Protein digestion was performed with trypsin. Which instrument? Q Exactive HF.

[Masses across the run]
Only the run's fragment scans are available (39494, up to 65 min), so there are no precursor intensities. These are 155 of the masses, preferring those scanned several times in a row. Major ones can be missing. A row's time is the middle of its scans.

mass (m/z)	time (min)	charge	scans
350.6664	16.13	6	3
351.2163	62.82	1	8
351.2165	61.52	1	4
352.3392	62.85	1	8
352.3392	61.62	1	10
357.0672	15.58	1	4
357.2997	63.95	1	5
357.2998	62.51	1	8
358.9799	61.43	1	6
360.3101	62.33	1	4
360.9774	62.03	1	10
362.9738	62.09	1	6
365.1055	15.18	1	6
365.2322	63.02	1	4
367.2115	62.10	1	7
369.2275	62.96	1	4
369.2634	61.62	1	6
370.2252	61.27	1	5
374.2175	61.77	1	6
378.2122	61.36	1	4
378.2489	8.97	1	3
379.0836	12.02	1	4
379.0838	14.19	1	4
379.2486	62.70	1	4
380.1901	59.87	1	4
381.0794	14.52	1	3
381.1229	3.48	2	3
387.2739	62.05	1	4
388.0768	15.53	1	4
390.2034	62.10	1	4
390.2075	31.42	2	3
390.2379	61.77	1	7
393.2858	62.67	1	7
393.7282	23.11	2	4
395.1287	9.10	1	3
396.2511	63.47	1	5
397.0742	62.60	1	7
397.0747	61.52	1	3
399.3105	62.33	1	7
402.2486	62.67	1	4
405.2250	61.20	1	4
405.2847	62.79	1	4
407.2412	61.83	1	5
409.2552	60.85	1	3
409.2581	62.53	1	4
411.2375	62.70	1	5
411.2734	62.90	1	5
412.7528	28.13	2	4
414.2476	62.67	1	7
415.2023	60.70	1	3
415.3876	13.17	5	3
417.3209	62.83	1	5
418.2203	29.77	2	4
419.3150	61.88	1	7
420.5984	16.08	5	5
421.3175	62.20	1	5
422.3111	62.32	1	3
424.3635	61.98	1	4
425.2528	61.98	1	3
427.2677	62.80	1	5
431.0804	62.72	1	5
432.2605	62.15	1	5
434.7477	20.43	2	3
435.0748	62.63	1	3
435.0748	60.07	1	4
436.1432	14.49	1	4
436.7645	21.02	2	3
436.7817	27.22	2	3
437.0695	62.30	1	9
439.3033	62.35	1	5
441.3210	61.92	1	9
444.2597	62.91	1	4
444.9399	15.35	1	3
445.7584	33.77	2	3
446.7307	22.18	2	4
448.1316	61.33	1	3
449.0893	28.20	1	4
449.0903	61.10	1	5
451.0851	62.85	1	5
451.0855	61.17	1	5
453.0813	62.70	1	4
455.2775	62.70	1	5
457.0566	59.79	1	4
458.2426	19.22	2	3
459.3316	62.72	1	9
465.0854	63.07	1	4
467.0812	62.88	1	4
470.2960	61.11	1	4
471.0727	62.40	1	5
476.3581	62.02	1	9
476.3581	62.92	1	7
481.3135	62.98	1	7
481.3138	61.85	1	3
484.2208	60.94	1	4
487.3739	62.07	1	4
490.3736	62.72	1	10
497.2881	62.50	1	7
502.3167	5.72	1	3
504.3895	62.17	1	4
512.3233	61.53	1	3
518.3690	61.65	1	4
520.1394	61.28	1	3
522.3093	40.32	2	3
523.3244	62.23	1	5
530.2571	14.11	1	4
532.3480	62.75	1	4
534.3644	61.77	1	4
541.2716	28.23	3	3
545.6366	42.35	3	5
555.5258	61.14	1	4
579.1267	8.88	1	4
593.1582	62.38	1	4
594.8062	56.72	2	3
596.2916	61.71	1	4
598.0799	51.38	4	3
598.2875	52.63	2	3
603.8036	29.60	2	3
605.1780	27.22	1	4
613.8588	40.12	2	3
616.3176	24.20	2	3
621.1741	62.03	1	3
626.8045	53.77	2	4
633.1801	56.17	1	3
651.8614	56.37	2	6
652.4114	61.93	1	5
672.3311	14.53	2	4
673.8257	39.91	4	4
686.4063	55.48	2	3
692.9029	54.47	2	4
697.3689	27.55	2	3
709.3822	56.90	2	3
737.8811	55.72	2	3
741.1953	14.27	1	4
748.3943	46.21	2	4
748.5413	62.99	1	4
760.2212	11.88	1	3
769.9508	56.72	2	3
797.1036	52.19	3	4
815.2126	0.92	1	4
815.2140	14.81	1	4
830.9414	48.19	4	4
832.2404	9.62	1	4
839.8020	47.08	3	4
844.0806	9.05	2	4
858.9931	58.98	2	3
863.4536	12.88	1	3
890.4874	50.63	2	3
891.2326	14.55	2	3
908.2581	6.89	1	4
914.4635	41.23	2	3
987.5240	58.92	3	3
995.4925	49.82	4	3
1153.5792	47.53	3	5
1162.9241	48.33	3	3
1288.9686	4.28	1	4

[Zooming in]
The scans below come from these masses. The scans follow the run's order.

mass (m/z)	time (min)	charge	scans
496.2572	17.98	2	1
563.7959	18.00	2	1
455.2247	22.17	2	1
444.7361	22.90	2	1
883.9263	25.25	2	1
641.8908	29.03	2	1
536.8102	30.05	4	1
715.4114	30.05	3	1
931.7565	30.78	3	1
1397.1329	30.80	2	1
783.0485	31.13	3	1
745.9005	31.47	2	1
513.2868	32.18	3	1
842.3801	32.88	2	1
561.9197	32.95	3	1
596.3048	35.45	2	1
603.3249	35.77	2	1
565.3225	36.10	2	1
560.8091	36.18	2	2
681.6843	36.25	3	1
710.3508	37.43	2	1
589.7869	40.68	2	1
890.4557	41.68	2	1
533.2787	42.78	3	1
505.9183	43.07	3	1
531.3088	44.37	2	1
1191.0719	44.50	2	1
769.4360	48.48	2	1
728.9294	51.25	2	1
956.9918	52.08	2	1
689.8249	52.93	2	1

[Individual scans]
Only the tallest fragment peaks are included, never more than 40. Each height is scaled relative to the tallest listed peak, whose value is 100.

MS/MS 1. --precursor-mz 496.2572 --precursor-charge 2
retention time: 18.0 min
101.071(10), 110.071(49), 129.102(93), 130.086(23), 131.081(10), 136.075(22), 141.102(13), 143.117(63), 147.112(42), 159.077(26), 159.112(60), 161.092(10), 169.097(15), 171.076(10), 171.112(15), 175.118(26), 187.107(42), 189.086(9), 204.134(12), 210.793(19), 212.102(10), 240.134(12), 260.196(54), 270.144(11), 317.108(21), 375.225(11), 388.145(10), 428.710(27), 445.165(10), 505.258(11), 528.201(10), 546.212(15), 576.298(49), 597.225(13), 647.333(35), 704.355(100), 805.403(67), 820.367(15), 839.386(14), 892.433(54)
Fragment matches: 147.11: y1, 260.20: y2, 375.23: y3, 576.30: y5, 647.33: y6, 704.36: y7, 805.40: y8, 892.43: y9, 187.11: b2, 129.10: y1-H2O, 130.09: y1-NH3, 169.10: b2-H2O, 270.14: b3-H2O, 159.11: a2, 131.08: internal-TG-CO, 159.08: internal-TG, 161.09: internal-ST-CO, 171.08: internal-ST-H2O, 189.09: internal-ST, 317.11: internal-SND, 388.15: internal-ASND
ID: VSTGASNDIK - very strong, 99%

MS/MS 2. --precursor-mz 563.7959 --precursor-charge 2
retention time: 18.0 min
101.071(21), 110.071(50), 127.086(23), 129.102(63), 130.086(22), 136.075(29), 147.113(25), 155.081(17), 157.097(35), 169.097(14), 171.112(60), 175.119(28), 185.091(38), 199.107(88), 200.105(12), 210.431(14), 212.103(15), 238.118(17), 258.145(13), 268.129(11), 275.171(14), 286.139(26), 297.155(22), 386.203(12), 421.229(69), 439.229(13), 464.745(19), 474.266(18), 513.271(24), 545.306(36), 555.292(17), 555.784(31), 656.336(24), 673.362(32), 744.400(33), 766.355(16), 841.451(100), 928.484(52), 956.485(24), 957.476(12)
Fragment matches: 147.11: y1, 275.17: y2, 474.27: y4, 545.31: y5, 673.36: y6, 744.40: y7, 841.45: y8, 421.23: y8++, 928.48: y9, 464.75: y9++, 513.27: y10++, 199.11: b2, 286.14: b3, 129.10: y1-H2O, 130.09: y1-NH3, 386.20: y3-NH3, 656.34: y6-NH3, 268.13: b3-H2O, 171.11: a2, 258.15: a3, 157.10: internal-PS-CO, 169.10: internal-PA, 185.09: internal-PS, 297.16: internal-PAQ, 439.23: internal-PAQAA, 101.07: immonium Q
ID: TPSPAQAAQQK - very strong, 99%

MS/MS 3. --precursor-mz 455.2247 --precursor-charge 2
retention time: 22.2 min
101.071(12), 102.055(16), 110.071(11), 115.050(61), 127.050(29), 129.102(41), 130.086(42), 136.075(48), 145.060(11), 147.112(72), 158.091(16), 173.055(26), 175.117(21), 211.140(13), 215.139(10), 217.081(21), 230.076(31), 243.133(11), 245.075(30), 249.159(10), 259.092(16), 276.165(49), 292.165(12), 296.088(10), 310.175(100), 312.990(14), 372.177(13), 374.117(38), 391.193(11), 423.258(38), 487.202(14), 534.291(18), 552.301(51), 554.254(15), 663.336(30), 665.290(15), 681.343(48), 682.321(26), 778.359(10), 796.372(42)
Fragment matches: 175.12: y1, 276.17: y2, 391.19: y3, 554.25: y4, 682.32: y5, 115.05: b2, 158.09: y1-NH3, 665.29: y5-NH3, 778.36: y6-NH3, 101.07: immonium Q, 136.08: immonium Y
ID: GGLQYDTR - very strong, 99%
Likely also present: GGDEELYK, 2+, precursor 455.71. Ions: 147.11: y1, 230.08: b3, 310.18: y2, 423.26: y3, 552.30: y4, 681.34: y5, 796.37: y6

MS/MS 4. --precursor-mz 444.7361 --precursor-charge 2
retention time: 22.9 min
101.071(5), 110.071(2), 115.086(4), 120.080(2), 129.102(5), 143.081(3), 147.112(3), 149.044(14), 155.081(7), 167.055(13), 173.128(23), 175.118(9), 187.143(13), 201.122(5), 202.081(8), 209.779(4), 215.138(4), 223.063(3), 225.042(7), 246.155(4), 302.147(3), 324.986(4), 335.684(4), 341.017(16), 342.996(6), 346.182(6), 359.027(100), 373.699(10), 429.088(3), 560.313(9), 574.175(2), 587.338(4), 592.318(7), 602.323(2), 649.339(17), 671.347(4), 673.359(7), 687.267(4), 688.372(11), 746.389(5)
Fragment matches: 175.12: y1, 346.18: y3, 592.32: y5, 649.34: y6, 746.39: y7, 373.70: y7++, 143.08: b2, 115.09: a2, 120.08: immonium F
ID: AAPGFVGNR - moderate, 75%

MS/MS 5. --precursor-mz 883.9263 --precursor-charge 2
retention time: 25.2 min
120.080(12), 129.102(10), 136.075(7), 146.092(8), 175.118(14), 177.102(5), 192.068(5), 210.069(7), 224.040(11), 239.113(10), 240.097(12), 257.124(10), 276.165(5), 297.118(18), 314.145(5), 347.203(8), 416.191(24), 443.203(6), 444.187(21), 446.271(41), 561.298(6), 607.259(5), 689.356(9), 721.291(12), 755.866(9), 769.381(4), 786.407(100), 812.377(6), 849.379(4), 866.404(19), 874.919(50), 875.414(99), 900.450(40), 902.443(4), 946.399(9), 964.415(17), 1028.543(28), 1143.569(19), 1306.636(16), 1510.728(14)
Fragment matches: 175.12: y1, 276.17: y2, 347.20: y3, 446.27: y4, 561.30: y5, 689.36: y7, 786.41: y8, 900.45: y9, 1028.54: y10, 1143.57: y11, 1306.64: y12, 1510.73: y14, 755.87: y14++, 257.12: b2, 314.15: b3, 769.38: y8-NH3, 239.11: b2-H2O, 240.10: b2-NH3, 297.12: b3-NH3, 443.20: b4-H2O, 444.19: b4-NH3, 721.29: b6-H2O, 849.38: b7-H2O, 964.42: b8-NH3, 874.92: precursor-H2O++, 875.41: precursor-NH3++, 120.08: immonium F, 136.08: immonium Y
ID: QQGFYDKNPGADVATR - very strong, 99%

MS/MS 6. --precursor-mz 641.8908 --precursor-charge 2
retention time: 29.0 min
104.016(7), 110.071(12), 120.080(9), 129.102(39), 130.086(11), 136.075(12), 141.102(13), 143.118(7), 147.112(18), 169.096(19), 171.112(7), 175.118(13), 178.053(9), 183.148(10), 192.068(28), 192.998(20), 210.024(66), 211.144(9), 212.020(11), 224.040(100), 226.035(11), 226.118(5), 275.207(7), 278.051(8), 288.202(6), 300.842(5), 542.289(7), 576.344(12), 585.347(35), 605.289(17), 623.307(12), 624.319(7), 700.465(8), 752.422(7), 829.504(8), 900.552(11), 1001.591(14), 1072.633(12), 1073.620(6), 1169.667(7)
Fragment matches: 147.11: y1, 275.21: y2, 700.47: y7, 829.50: y8, 900.55: y9, 1001.59: y10, 1072.63: y11, 1169.67: y12, 585.35: y12++, 211.14: b2, 129.10: y1-H2O, 130.09: y1-NH3, 576.34: y12-H2O++, 183.15: a2
ID: IPATAEGLAAIKK - very strong, 99%

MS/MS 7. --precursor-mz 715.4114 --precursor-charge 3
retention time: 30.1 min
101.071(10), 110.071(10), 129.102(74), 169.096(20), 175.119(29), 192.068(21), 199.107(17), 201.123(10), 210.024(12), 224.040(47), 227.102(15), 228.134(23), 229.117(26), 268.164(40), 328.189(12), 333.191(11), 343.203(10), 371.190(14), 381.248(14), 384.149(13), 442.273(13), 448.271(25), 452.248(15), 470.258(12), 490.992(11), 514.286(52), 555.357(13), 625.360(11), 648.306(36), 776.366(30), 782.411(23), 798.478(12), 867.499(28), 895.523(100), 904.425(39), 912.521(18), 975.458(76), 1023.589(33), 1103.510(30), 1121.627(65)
Fragment matches: 175.12: y1, 343.20: y3, 442.27: y4, 555.36: y5, 798.48: y8, 895.52: y9, 448.27: y9++, 1121.63: y11, 625.36: y12++, 782.41: b7, 1023.59: b9, 268.16: internal-VAP, 381.25: internal-LVAP, 452.25: internal-KPEP
ID: LETRPANIKPEPGSVLVAPR - strong, 90%
Likely also present: IDVQAQQGTWER, 2+, precursor 715.86. Ions: 229.12: b2, 648.31: y5, 776.37: y6, 904.43: y7, 975.46: y8, 1103.51: y9

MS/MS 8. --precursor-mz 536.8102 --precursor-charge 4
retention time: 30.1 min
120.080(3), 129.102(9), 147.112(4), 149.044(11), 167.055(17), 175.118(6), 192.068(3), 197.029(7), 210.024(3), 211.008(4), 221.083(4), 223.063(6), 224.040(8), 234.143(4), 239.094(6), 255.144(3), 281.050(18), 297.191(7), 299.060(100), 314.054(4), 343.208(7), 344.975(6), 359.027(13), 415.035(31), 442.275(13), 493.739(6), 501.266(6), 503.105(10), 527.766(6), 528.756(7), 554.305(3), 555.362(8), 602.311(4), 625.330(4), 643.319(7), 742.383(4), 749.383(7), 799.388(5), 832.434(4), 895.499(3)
The same neutral mass as scan 7, in a different charge state and at about the same time. Shared peaks include that scan's y1, y3, y4 and y5.
Fragment matches: 175.12: y1, 343.21: y3, 442.28: y4, 555.36: y5, 895.50: b8, 255.14: y2-NH3
ID: LETRPANIKPEPGSVLVAPR - strong, 90%

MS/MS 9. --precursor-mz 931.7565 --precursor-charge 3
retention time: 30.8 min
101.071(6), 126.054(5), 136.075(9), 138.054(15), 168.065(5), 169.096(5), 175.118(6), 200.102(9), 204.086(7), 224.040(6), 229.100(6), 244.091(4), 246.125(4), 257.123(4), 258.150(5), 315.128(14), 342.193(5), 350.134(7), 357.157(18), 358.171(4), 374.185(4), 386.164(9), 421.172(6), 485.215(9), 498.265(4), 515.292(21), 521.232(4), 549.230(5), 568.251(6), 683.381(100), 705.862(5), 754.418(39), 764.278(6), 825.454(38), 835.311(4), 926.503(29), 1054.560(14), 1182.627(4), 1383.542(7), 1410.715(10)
Fragment matches: 175.12: y1, 515.29: y5, 258.15: y5++, 683.38: y7, 342.19: y7++, 754.42: y8, 825.45: y9, 926.50: y10, 1054.56: y11, 1182.63: y12, 1410.72: y14, 705.86: y14++, 200.10: b2, 315.13: b3, 386.16: b4, 549.23: b5, 1383.54: b13, 498.27: y5-NH3, 358.17: a4, 521.23: a5, 169.10: internal-AP, 229.10: internal-PM, 244.09: internal-QD, 257.12: internal-QQ, 350.13: internal-DAY, 357.16: internal-PMQ, 421.17: internal-DAYA, 485.22: internal-PMQQ, 101.07: immonium Q, 136.08: immonium Y
ID: AQDAYADGYQDNAPMQQTAAPAPAATR - very strong, 99%

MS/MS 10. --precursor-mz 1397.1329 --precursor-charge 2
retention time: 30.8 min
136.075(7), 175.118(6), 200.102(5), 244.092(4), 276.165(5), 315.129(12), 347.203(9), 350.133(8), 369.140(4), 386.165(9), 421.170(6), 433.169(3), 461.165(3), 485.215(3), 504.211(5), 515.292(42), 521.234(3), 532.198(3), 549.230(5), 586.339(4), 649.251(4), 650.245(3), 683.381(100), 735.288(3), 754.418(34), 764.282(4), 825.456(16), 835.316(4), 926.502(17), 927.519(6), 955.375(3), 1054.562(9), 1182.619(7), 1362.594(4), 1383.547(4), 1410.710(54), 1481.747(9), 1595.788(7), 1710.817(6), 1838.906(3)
Same neutral mass as scan 9, in a different charge state and at about the same time. Shared peaks include scan 9's y5, y7, y8, y9, y10, y11, y12 and y14.
Fragment matches: 175.12: y1, 276.17: y2, 347.20: y3, 515.29: y5, 683.38: y7, 754.42: y8, 825.46: y9, 926.50: y10, 1054.56: y11, 1182.62: y12, 1410.71: y14, 1481.75: y15, 1595.79: y16, 1710.82: y17, 200.10: b2, 315.13: b3, 386.17: b4, 549.23: b5, 735.29: b7, 955.38: b9, 1383.55: b13, 369.14: b4-NH3, 532.20: b5-NH3, 521.23: a5, 244.09: internal-QD, 350.13: internal-DAY, 421.17: internal-DAYA, 485.22: internal-PMQQ, 136.08: immonium Y
ID: AQDAYADGYQDNAPMQQTAAPAPAATR - very strong, 99%

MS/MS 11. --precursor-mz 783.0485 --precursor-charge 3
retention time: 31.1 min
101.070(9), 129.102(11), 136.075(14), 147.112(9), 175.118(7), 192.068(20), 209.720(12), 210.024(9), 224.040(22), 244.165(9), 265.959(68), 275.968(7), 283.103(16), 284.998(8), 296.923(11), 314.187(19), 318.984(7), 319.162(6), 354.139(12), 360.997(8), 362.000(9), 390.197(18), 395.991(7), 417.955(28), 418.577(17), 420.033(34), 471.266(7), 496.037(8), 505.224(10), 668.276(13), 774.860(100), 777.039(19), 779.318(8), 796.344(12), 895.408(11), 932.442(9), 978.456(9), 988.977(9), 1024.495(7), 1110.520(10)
Fragment matches: 147.11: y1, 319.16: y3, 390.20: y4, 505.22: y5, 796.34: y7, 895.41: y8, 932.44: y16++, 988.98: y17++, 1024.50: y18++, 129.10: y1-H2O, 779.32: y7-NH3, 283.10: b3-NH3, 354.14: b4-NH3, 978.46: b9-NH3, 101.07: a1, 777.04: precursor-H2O+++, 136.08: immonium Y
ID: QGNAIERPEIESQVQYDAGDK - strong, 90%

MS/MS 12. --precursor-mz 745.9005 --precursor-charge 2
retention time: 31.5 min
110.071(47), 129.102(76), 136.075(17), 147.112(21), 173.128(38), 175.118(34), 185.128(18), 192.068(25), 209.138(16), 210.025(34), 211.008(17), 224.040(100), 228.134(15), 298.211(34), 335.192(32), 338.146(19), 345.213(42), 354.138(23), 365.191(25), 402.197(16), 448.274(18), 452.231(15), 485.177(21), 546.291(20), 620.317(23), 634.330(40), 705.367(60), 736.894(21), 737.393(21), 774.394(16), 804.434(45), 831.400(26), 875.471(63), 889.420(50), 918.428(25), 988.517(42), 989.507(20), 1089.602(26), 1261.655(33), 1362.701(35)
Fragment matches: 175.12: y1, 634.33: y6, 705.37: y7, 804.43: y8, 875.47: y9, 1089.60: y11, 1261.66: y13, 1362.70: y14, 402.20: b4, 736.89: precursor-H2O++, 737.39: precursor-NH3++, 228.13: internal-VAG
ID: KTGDTLAVAGPAFSR - very strong, 99%

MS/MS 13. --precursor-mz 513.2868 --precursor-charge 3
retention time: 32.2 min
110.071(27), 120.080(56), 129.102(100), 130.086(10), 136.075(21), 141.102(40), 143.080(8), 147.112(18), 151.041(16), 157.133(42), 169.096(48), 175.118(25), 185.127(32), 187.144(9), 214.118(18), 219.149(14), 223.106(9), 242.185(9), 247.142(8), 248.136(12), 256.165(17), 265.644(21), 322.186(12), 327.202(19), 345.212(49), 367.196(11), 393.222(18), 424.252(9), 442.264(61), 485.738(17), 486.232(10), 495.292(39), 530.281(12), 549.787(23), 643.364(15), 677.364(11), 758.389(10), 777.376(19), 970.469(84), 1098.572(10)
Fragment matches: 175.12: y1, 393.22: y3, 530.28: y4, 265.64: y4++, 643.36: y5, 322.19: y5++, 758.39: y6, 970.47: y8, 485.74: y8++, 1098.57: y9, 549.79: y9++, 677.36: y12++, 185.13: b2, 256.17: b3, 327.20: b4, 157.13: a2, 143.08: internal-AA, 214.12: internal-AAA, 242.19: internal-IK, 110.07: immonium H, 120.08: immonium F
ID: LAAAIKPDDIHFAR - very strong, 99%

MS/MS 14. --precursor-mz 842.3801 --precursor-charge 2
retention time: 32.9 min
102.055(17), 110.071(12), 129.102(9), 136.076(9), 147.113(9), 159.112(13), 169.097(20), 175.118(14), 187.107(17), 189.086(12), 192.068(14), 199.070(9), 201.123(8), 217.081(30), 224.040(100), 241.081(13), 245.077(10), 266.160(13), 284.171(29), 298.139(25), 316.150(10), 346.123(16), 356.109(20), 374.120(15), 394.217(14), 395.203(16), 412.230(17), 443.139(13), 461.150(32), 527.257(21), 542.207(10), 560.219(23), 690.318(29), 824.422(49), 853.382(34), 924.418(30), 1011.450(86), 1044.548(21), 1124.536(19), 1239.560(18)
Fragment matches: 147.11: y1, 284.17: y2, 412.23: y3, 527.26: y4, 690.32: y5, 853.38: y6, 924.42: y7, 1011.45: y8, 1124.54: y9, 1239.56: y10, 187.11: b2, 316.15: b3, 560.22: b5, 129.10: y1-H2O, 266.16: y2-H2O, 394.22: y3-H2O, 395.20: y3-NH3, 169.10: b2-H2O, 298.14: b3-H2O, 542.21: b5-H2O, 159.11: a2, 189.09: internal-SE-CO, 199.07: internal-SE-H2O, 201.12: internal-IS, 217.08: internal-SE, 245.08: internal-ED, 346.12: internal-SEE, 356.11: internal-EED-H2O, 374.12: internal-EED, 461.15: internal-SEED, 102.06: immonium E, 110.07: immonium H, 136.08: immonium Y
ID: VSEEDISAYYDQHK - very strong, 99%

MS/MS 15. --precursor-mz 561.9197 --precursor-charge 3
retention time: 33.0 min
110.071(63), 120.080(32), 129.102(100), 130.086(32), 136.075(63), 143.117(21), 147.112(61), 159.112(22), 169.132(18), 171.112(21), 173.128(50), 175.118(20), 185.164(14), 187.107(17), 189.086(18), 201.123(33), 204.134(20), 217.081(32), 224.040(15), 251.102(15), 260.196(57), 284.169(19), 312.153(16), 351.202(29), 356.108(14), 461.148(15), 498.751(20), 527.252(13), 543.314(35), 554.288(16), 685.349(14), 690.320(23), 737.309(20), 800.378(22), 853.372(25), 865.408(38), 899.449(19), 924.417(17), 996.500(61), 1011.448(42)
The same neutral mass as scan 14, in a different charge state and at about the same time. The peaks in common include that scan's b2, y1, y2, y4, y5, y6, y7 and y8.
Fragment matches: 147.11: y1, 284.17: y2, 527.25: y4, 690.32: y5, 853.37: y6, 924.42: y7, 1011.45: y8, 187.11: b2, 129.10: y1-H2O, 130.09: y1-NH3, 159.11: a2, 461.15: internal-SEED, 110.07: immonium H, 136.08: immonium Y
ID: VSEEDISAYYDQHK - very strong, 99%

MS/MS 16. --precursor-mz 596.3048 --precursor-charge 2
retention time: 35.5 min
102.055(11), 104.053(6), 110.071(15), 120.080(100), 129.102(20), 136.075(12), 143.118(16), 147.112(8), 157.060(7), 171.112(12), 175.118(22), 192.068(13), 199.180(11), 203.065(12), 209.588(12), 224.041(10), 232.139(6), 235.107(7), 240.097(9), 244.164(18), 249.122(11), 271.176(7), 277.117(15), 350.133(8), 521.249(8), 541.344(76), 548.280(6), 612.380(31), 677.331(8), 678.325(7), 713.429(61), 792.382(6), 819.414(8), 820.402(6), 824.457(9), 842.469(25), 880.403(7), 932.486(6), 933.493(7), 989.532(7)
Fragment matches: 175.12: y1, 232.14: y2, 541.34: y5, 271.18: y5++, 612.38: y6, 713.43: y7, 842.47: y8, 989.53: y9, 203.07: b2, 350.13: b3, 824.46: y8-H2O, 143.12: internal-LG-CO, 171.11: internal-LG, 249.12: internal-FE-CO, 277.12: internal-FE, 102.06: immonium E, 120.08: immonium F
ID: SDFETAPVLGR - very strong, 99%

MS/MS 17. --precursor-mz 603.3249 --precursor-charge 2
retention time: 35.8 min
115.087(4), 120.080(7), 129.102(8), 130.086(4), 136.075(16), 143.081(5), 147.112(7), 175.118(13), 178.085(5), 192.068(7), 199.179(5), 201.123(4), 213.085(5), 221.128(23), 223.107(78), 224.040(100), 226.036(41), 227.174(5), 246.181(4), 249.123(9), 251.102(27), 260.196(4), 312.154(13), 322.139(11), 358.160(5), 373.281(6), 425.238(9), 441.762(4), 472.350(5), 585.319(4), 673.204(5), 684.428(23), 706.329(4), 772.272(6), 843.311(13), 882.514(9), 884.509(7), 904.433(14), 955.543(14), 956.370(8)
Fragment matches: 147.11: y1, 260.20: y2, 373.28: y3, 472.35: y4, 684.43: y6, 884.51: y8, 955.54: y9, 251.10: b2, 322.14: b3, 129.10: y1-H2O, 130.09: y1-NH3, 223.11: a2, 312.15: internal-PDV, 425.24: internal-PDVL, 136.08: immonium Y
ID: SYAAEPDVLIK - very strong, 99%

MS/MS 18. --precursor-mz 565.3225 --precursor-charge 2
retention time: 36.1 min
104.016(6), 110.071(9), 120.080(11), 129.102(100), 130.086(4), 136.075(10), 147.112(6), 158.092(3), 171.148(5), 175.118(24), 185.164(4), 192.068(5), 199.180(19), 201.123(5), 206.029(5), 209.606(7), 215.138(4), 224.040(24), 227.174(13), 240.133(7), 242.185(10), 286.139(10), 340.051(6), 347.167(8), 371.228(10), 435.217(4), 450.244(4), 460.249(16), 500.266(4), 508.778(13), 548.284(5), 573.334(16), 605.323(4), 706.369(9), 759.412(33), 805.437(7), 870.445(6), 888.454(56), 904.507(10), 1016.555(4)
Fragment matches: 175.12: y1, 347.17: y3, 460.25: y4, 573.33: y5, 759.41: y6, 888.45: y7, 1016.56: y8, 508.78: y8++, 242.19: b2, 371.23: b3, 158.09: y1-NH3, 870.45: y7-H2O, 500.27: y8-NH3++, 286.14: internal-LGD
ID: IKEWILGDR - very strong, 99%

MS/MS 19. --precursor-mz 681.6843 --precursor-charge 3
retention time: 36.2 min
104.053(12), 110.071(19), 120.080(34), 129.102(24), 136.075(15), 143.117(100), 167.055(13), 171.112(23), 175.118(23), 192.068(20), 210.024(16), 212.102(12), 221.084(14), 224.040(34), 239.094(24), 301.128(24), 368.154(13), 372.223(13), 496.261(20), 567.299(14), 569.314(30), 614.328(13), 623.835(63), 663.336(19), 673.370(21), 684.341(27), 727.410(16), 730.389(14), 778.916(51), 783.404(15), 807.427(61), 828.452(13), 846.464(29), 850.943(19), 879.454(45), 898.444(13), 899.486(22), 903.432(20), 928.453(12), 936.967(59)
Fragment matches: 175.12: y1, 673.37: y6, 623.84: y12++, 730.39: y14++, 778.92: y15++, 807.43: y16++, 850.94: y17++, 879.45: y18++, 936.97: y19++, 171.11: b2, 569.31: y5-NH3, 928.45: y19-NH3++, 143.12: a2, 212.10: internal-PN, 120.08: immonium F
ID: GIDGSGPNVGANAFLSGTRPR - strong, 90%

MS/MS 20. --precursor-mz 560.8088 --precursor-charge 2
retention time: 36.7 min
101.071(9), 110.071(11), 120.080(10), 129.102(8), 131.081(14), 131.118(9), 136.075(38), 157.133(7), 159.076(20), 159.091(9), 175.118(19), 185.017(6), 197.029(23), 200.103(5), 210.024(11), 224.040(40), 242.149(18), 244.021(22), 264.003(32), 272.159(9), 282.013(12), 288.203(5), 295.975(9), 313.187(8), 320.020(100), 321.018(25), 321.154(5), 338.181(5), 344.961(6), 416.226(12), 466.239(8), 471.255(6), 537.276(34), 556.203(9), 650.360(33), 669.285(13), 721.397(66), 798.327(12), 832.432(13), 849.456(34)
Fragment matches: 175.12: y1, 338.18: y2, 466.24: y3, 537.28: y4, 650.36: y5, 721.40: y6, 849.46: y7, 159.08: b2, 272.16: b3, 471.26: b5, 321.15: y2-NH3, 832.43: y7-NH3, 131.08: a2, 200.10: internal-QA, 242.15: internal-LQ, 313.19: internal-ALQ, 101.07: immonium Q, 136.08: immonium Y
ID: SALQAIAQYR - very strong, 99%

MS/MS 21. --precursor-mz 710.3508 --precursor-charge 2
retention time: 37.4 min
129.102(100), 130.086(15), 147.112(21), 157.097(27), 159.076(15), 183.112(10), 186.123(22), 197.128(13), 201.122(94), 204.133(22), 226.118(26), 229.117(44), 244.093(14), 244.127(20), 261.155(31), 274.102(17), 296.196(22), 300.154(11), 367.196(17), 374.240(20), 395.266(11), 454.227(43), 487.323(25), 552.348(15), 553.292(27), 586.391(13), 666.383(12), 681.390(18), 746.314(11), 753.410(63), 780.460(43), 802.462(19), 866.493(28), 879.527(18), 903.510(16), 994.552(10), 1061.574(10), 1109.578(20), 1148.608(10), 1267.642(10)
Fragment matches: 147.11: y1, 746.31: b6, 129.10: y1-H2O, 130.09: y1-NH3
ID: DRIDDMLQNATK - weak, 60%
Likely also present: DLAGKPVVVTSGTTSEVLLNK, 3+, precursor 710.07. Ions: 229.12: b2, 261.16: y2, 300.15: b3, 374.24: y3, 487.32: y4, 586.39: y5, 681.39: b7, 780.46: b8, 802.46: y7, 879.53: b9, 903.51: y8, 1148.61: y11

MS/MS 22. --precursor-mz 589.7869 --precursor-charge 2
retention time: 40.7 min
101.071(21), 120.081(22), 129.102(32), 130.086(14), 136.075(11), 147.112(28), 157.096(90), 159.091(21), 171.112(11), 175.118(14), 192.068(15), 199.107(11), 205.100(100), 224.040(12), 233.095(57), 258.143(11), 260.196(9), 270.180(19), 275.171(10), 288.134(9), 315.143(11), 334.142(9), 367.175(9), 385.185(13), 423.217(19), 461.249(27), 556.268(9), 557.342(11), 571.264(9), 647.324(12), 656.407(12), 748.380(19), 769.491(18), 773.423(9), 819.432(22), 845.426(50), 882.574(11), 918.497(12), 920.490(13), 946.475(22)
Fragment matches: 147.11: y1, 275.17: y2, 461.25: y3, 647.32: y4, 748.38: y5, 845.43: y6, 423.22: y6++, 946.48: y7, 233.10: b2, 334.14: b3, 129.10: y1-H2O, 130.09: y1-NH3, 258.14: y2-NH3, 205.10: a2, 171.11: internal-TP-CO, 199.11: internal-TP, 288.13: internal-TW, 315.14: internal-WQ, 367.18: internal-PTW-H2O, 385.19: internal-PTW, 571.26: internal-PTWW, 101.07: immonium Q, 159.09: immonium W
ID: TMTPTWWQK - very strong, 99%

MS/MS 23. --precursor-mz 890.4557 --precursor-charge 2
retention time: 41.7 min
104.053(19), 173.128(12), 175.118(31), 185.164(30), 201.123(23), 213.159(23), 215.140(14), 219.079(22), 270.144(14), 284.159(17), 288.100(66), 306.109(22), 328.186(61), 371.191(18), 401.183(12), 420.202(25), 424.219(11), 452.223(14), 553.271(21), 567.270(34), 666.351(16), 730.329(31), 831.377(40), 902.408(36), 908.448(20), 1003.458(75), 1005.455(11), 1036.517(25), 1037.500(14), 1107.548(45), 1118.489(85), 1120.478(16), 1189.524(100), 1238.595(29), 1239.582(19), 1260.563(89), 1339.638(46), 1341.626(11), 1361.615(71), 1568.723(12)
Fragment matches: 175.12: y1, 452.22: y3, 553.27: y4, 666.35: y5, 908.45: y7, 1036.52: y8, 1107.55: y9, 1238.60: y10, 1339.64: y11, 213.16: b2, 328.19: b3, 185.16: a2, 104.05: immonium M
ID: LVDITMAQNQLTYNR - very strong, 99%

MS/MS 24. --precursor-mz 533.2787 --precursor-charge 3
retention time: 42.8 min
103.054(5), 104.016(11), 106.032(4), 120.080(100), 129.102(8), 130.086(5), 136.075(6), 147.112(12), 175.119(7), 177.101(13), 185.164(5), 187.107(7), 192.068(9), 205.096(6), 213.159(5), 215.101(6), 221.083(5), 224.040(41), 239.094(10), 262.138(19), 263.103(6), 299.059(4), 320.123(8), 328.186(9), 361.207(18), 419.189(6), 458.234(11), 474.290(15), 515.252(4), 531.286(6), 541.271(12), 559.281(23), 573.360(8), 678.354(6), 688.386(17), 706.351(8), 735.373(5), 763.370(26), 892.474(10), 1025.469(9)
Fragment matches: 147.11: y1, 262.14: y2, 361.21: y3, 474.29: y4, 573.36: y5, 688.39: y6, 892.47: y8, 458.23: b4, 559.28: b5, 706.35: b6, 763.37: b7, 1025.47: b9, 129.10: y1-H2O, 130.09: y1-NH3, 541.27: b5-H2O, 531.29: a5, 678.35: a6, 735.37: a7, 177.10: internal-FG-CO, 185.16: internal-VI-CO, 187.11: internal-DV-CO, 205.10: internal-FG, 213.16: internal-VI, 215.10: internal-DV, 263.10: internal-FD, 320.12: internal-GFD, 328.19: internal-DVI, 419.19: internal-GFDV, 120.08: immonium F
ID: TRAETFGFDVIVDK - very strong, 99%

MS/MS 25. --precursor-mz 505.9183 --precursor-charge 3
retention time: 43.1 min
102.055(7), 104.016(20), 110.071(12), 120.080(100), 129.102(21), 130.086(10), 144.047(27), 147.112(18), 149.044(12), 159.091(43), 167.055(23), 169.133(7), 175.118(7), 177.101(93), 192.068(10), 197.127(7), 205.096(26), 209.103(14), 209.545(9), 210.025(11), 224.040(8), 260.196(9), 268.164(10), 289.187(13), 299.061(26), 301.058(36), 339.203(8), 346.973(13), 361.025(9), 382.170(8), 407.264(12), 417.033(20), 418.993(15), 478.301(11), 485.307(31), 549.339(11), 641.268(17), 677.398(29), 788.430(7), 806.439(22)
Fragment matches: 147.11: y1, 289.19: y3, 485.31: y5, 209.10: b2, 641.27: b6, 129.10: y1-H2O, 130.09: y1-NH3, 268.16: internal-PVA, 339.20: internal-PVAA, 110.07: immonium H, 120.08: immonium F, 159.09: immonium W
ID: HAMSVDFGWPVAAK - strong, 90%
Likely also present: GFEGAAAFLK, 2+, precursor 505.77. Ions: 205.10: b2, 260.20: y2, 407.26: y3, 478.30: y4, 549.34: y5, 677.40: y7, 806.44: y8

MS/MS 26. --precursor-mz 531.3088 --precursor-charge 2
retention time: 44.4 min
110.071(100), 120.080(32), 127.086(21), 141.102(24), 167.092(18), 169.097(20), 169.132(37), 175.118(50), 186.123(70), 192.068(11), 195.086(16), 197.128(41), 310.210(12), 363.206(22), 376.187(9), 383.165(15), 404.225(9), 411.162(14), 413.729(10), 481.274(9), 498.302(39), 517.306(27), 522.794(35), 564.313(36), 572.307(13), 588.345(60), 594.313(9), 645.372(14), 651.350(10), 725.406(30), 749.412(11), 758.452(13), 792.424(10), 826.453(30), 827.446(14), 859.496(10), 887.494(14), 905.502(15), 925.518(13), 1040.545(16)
Fragment matches: 175.12: y1, 564.31: y4, 792.42: y6, 905.50: y7, 498.30: b4, 645.37: b5, 758.45: b6, 887.49: b7, 481.27: b4-NH3, 859.50: a7, 522.79: precursor-NH3++, 376.19: internal-LDF, 120.08: immonium F
ID: RLLDFLER - very strong, 99%

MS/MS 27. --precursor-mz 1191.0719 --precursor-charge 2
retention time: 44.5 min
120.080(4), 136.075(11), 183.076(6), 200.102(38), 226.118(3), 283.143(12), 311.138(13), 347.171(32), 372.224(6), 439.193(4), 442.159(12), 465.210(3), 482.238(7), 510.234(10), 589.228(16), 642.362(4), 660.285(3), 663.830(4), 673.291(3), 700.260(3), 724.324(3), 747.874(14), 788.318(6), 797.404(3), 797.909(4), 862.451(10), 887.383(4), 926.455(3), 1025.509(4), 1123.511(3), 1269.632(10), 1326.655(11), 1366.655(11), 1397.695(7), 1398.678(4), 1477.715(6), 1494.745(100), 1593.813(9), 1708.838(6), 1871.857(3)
Fragment matches: 372.22: y4, 642.36: y6, 862.45: y8, 1025.51: y9, 1269.63: y11, 1326.66: y12, 663.83: y12++, 1397.70: y13, 1494.75: y14, 747.87: y14++, 1593.81: y15, 797.40: y15++, 1708.84: y16, 200.10: b2, 347.17: b3, 510.23: b4, 673.29: b5, 788.32: b6, 887.38: b7, 1477.72: y14-NH3, 183.08: b2-NH3, 482.24: a4, 226.12: internal-PAG, 283.14: internal-FY-CO, 311.14: internal-FY, 439.19: internal-QFY, 442.16: internal-YYD, 465.21: internal-GPFY, 589.23: internal-FYYD, 120.08: immonium F, 136.08: immonium Y, 797.91: y15++ isotope
ID: AQFYYDVPAGPFYGYNRPGAK - very strong, 99%

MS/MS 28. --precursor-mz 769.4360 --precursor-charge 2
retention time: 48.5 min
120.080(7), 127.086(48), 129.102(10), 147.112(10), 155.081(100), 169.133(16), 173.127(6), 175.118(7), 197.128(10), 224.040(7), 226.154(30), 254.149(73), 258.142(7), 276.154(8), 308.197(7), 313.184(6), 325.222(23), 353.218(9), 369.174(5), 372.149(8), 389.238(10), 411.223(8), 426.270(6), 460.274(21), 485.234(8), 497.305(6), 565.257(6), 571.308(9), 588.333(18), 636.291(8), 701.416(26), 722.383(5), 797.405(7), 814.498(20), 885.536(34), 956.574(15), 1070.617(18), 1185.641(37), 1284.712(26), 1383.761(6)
Fragment matches: 147.11: y1, 276.15: y2, 389.24: y3, 460.27: y4, 588.33: y5, 701.42: y6, 814.50: y7, 885.54: y8, 956.57: y9, 1070.62: y10, 1185.64: y11, 1284.71: y12, 155.08: b2, 254.15: b3, 353.22: b4, 129.10: y1-H2O, 258.14: y2-H2O, 571.31: y5-NH3, 565.26: b6-NH3, 636.29: b7-NH3, 127.09: a2, 226.15: a3, 325.22: a4, 169.13: internal-PV-CO, 197.13: internal-PV, 313.18: internal-LQA, 372.15: internal-DNAA, 411.22: internal-PVVD, 426.27: internal-ALLQ
ID: GPVVDNAALLQALEK - very strong, 99%

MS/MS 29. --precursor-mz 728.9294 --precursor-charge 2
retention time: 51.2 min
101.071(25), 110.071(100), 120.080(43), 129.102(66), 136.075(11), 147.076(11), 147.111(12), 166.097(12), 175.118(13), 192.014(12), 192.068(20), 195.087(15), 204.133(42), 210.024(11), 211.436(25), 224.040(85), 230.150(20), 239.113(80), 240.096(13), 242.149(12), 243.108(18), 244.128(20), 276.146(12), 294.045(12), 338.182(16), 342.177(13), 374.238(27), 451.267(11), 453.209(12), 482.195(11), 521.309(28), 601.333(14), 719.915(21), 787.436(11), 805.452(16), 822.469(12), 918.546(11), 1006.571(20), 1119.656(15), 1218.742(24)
Fragment matches: 147.11: y1, 204.13: y2, 374.24: y4, 521.31: y5, 822.47: y8, 1119.66: y11, 1218.74: y12, 239.11: b2, 338.18: b3, 451.27: b4, 129.10: y1-H2O, 805.45: b8-H2O, 918.55: b9-H2O, 719.92: precursor-H2O++, 110.07: immonium H, 120.08: immonium F
ID: HTVIALTSIFGIGK - strong, 95%

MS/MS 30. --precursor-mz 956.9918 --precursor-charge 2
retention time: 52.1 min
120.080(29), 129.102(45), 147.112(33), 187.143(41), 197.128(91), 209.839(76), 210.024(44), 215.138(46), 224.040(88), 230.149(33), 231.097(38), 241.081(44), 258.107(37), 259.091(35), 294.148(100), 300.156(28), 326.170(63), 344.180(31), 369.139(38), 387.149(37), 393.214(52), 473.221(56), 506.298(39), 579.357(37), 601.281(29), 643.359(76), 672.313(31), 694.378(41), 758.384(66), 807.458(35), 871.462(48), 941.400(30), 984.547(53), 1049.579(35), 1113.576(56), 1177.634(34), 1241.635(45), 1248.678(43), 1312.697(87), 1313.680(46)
Fragment matches: 147.11: y1, 294.15: y2, 393.21: y3, 506.30: y4, 643.36: y5, 758.38: y6, 871.46: y7, 984.55: y8, 1113.58: y9, 1241.64: y10, 1312.70: y11, 215.14: b2, 344.18: b3, 473.22: b4, 601.28: b5, 672.31: b6, 129.10: y1-H2O, 230.15: y2-CH4SO, 579.36: y5-CH4SO, 197.13: b2-H2O, 326.17: b3-H2O, 187.14: a2, 231.10: internal-TE, 241.08: internal-EE-H2O, 258.11: internal-EQ, 259.09: internal-EE, 369.14: internal-EEQ-H2O, 387.15: internal-EEQ
ID: LTEEQAQELIDHLVM[+15.9949]K - very strong, 99%

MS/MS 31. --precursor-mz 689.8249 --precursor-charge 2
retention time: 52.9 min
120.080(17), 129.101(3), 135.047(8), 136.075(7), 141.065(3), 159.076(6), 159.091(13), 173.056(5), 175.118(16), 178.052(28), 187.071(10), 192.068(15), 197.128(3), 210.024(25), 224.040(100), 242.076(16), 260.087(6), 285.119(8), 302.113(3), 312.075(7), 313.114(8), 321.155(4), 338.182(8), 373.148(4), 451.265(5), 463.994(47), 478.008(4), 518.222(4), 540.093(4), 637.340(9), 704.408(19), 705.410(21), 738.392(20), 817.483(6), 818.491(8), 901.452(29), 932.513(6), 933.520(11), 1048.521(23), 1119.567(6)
Fragment matches: 175.12: y1, 338.18: y2, 451.27: y3, 637.34: y4, 738.39: y5, 901.45: y6, 1048.52: y7, 1119.57: y8, 173.06: b2, 260.09: b3, 321.16: y2-NH3, 242.08: b3-H2O, 313.11: b4-H2O, 120.08: immonium F, 136.08: immonium Y, 159.09: immonium W
ID: GDSAFYTWLYR - very strong, 99%

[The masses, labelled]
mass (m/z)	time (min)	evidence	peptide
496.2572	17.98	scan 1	VSTGASNDIK
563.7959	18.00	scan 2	TPSPAQAAQQK
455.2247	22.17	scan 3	GGLQYDTR
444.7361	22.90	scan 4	AAPGFVGNR (uncertain)
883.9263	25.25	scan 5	QQGFYDKNPGADVATR
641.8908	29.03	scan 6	IPATAEGLAAIKK
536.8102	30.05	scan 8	LETRPANIKPEPGSVLVAPR
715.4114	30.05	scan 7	LETRPANIKPEPGSVLVAPR
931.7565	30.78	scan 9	AQDAYADGYQDNAPMQQTAAPAPAATR
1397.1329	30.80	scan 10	AQDAYADGYQDNAPMQQTAAPAPAATR
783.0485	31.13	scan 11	QGNAIERPEIESQVQYDAGDK
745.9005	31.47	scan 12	KTGDTLAVAGPAFSR
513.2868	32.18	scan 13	LAAAIKPDDIHFAR
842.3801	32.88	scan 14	VSEEDISAYYDQHK
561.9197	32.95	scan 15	VSEEDISAYYDQHK
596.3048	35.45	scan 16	SDFETAPVLGR
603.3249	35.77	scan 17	SYAAEPDVLIK
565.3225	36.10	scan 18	IKEWILGDR
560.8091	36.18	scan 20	SALQAIAQYR
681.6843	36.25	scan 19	GIDGSGPNVGANAFLSGTRPR
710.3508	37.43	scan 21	DRIDDMLQNATK (uncertain)
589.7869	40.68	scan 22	TMTPTWWQK
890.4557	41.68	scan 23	LVDITMAQNQLTYNR
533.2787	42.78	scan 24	TRAETFGFDVIVDK
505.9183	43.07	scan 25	HAMSVDFGWPVAAK
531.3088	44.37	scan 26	RLLDFLER
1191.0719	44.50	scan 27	AQFYYDVPAGPFYGYNRPGAK
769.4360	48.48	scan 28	GPVVDNAALLQALEK
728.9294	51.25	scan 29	HTVIALTSIFGIGK
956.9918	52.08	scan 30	LTEEQAQELIDHLVM[+15.9949]K
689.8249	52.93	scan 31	GDSAFYTWLYR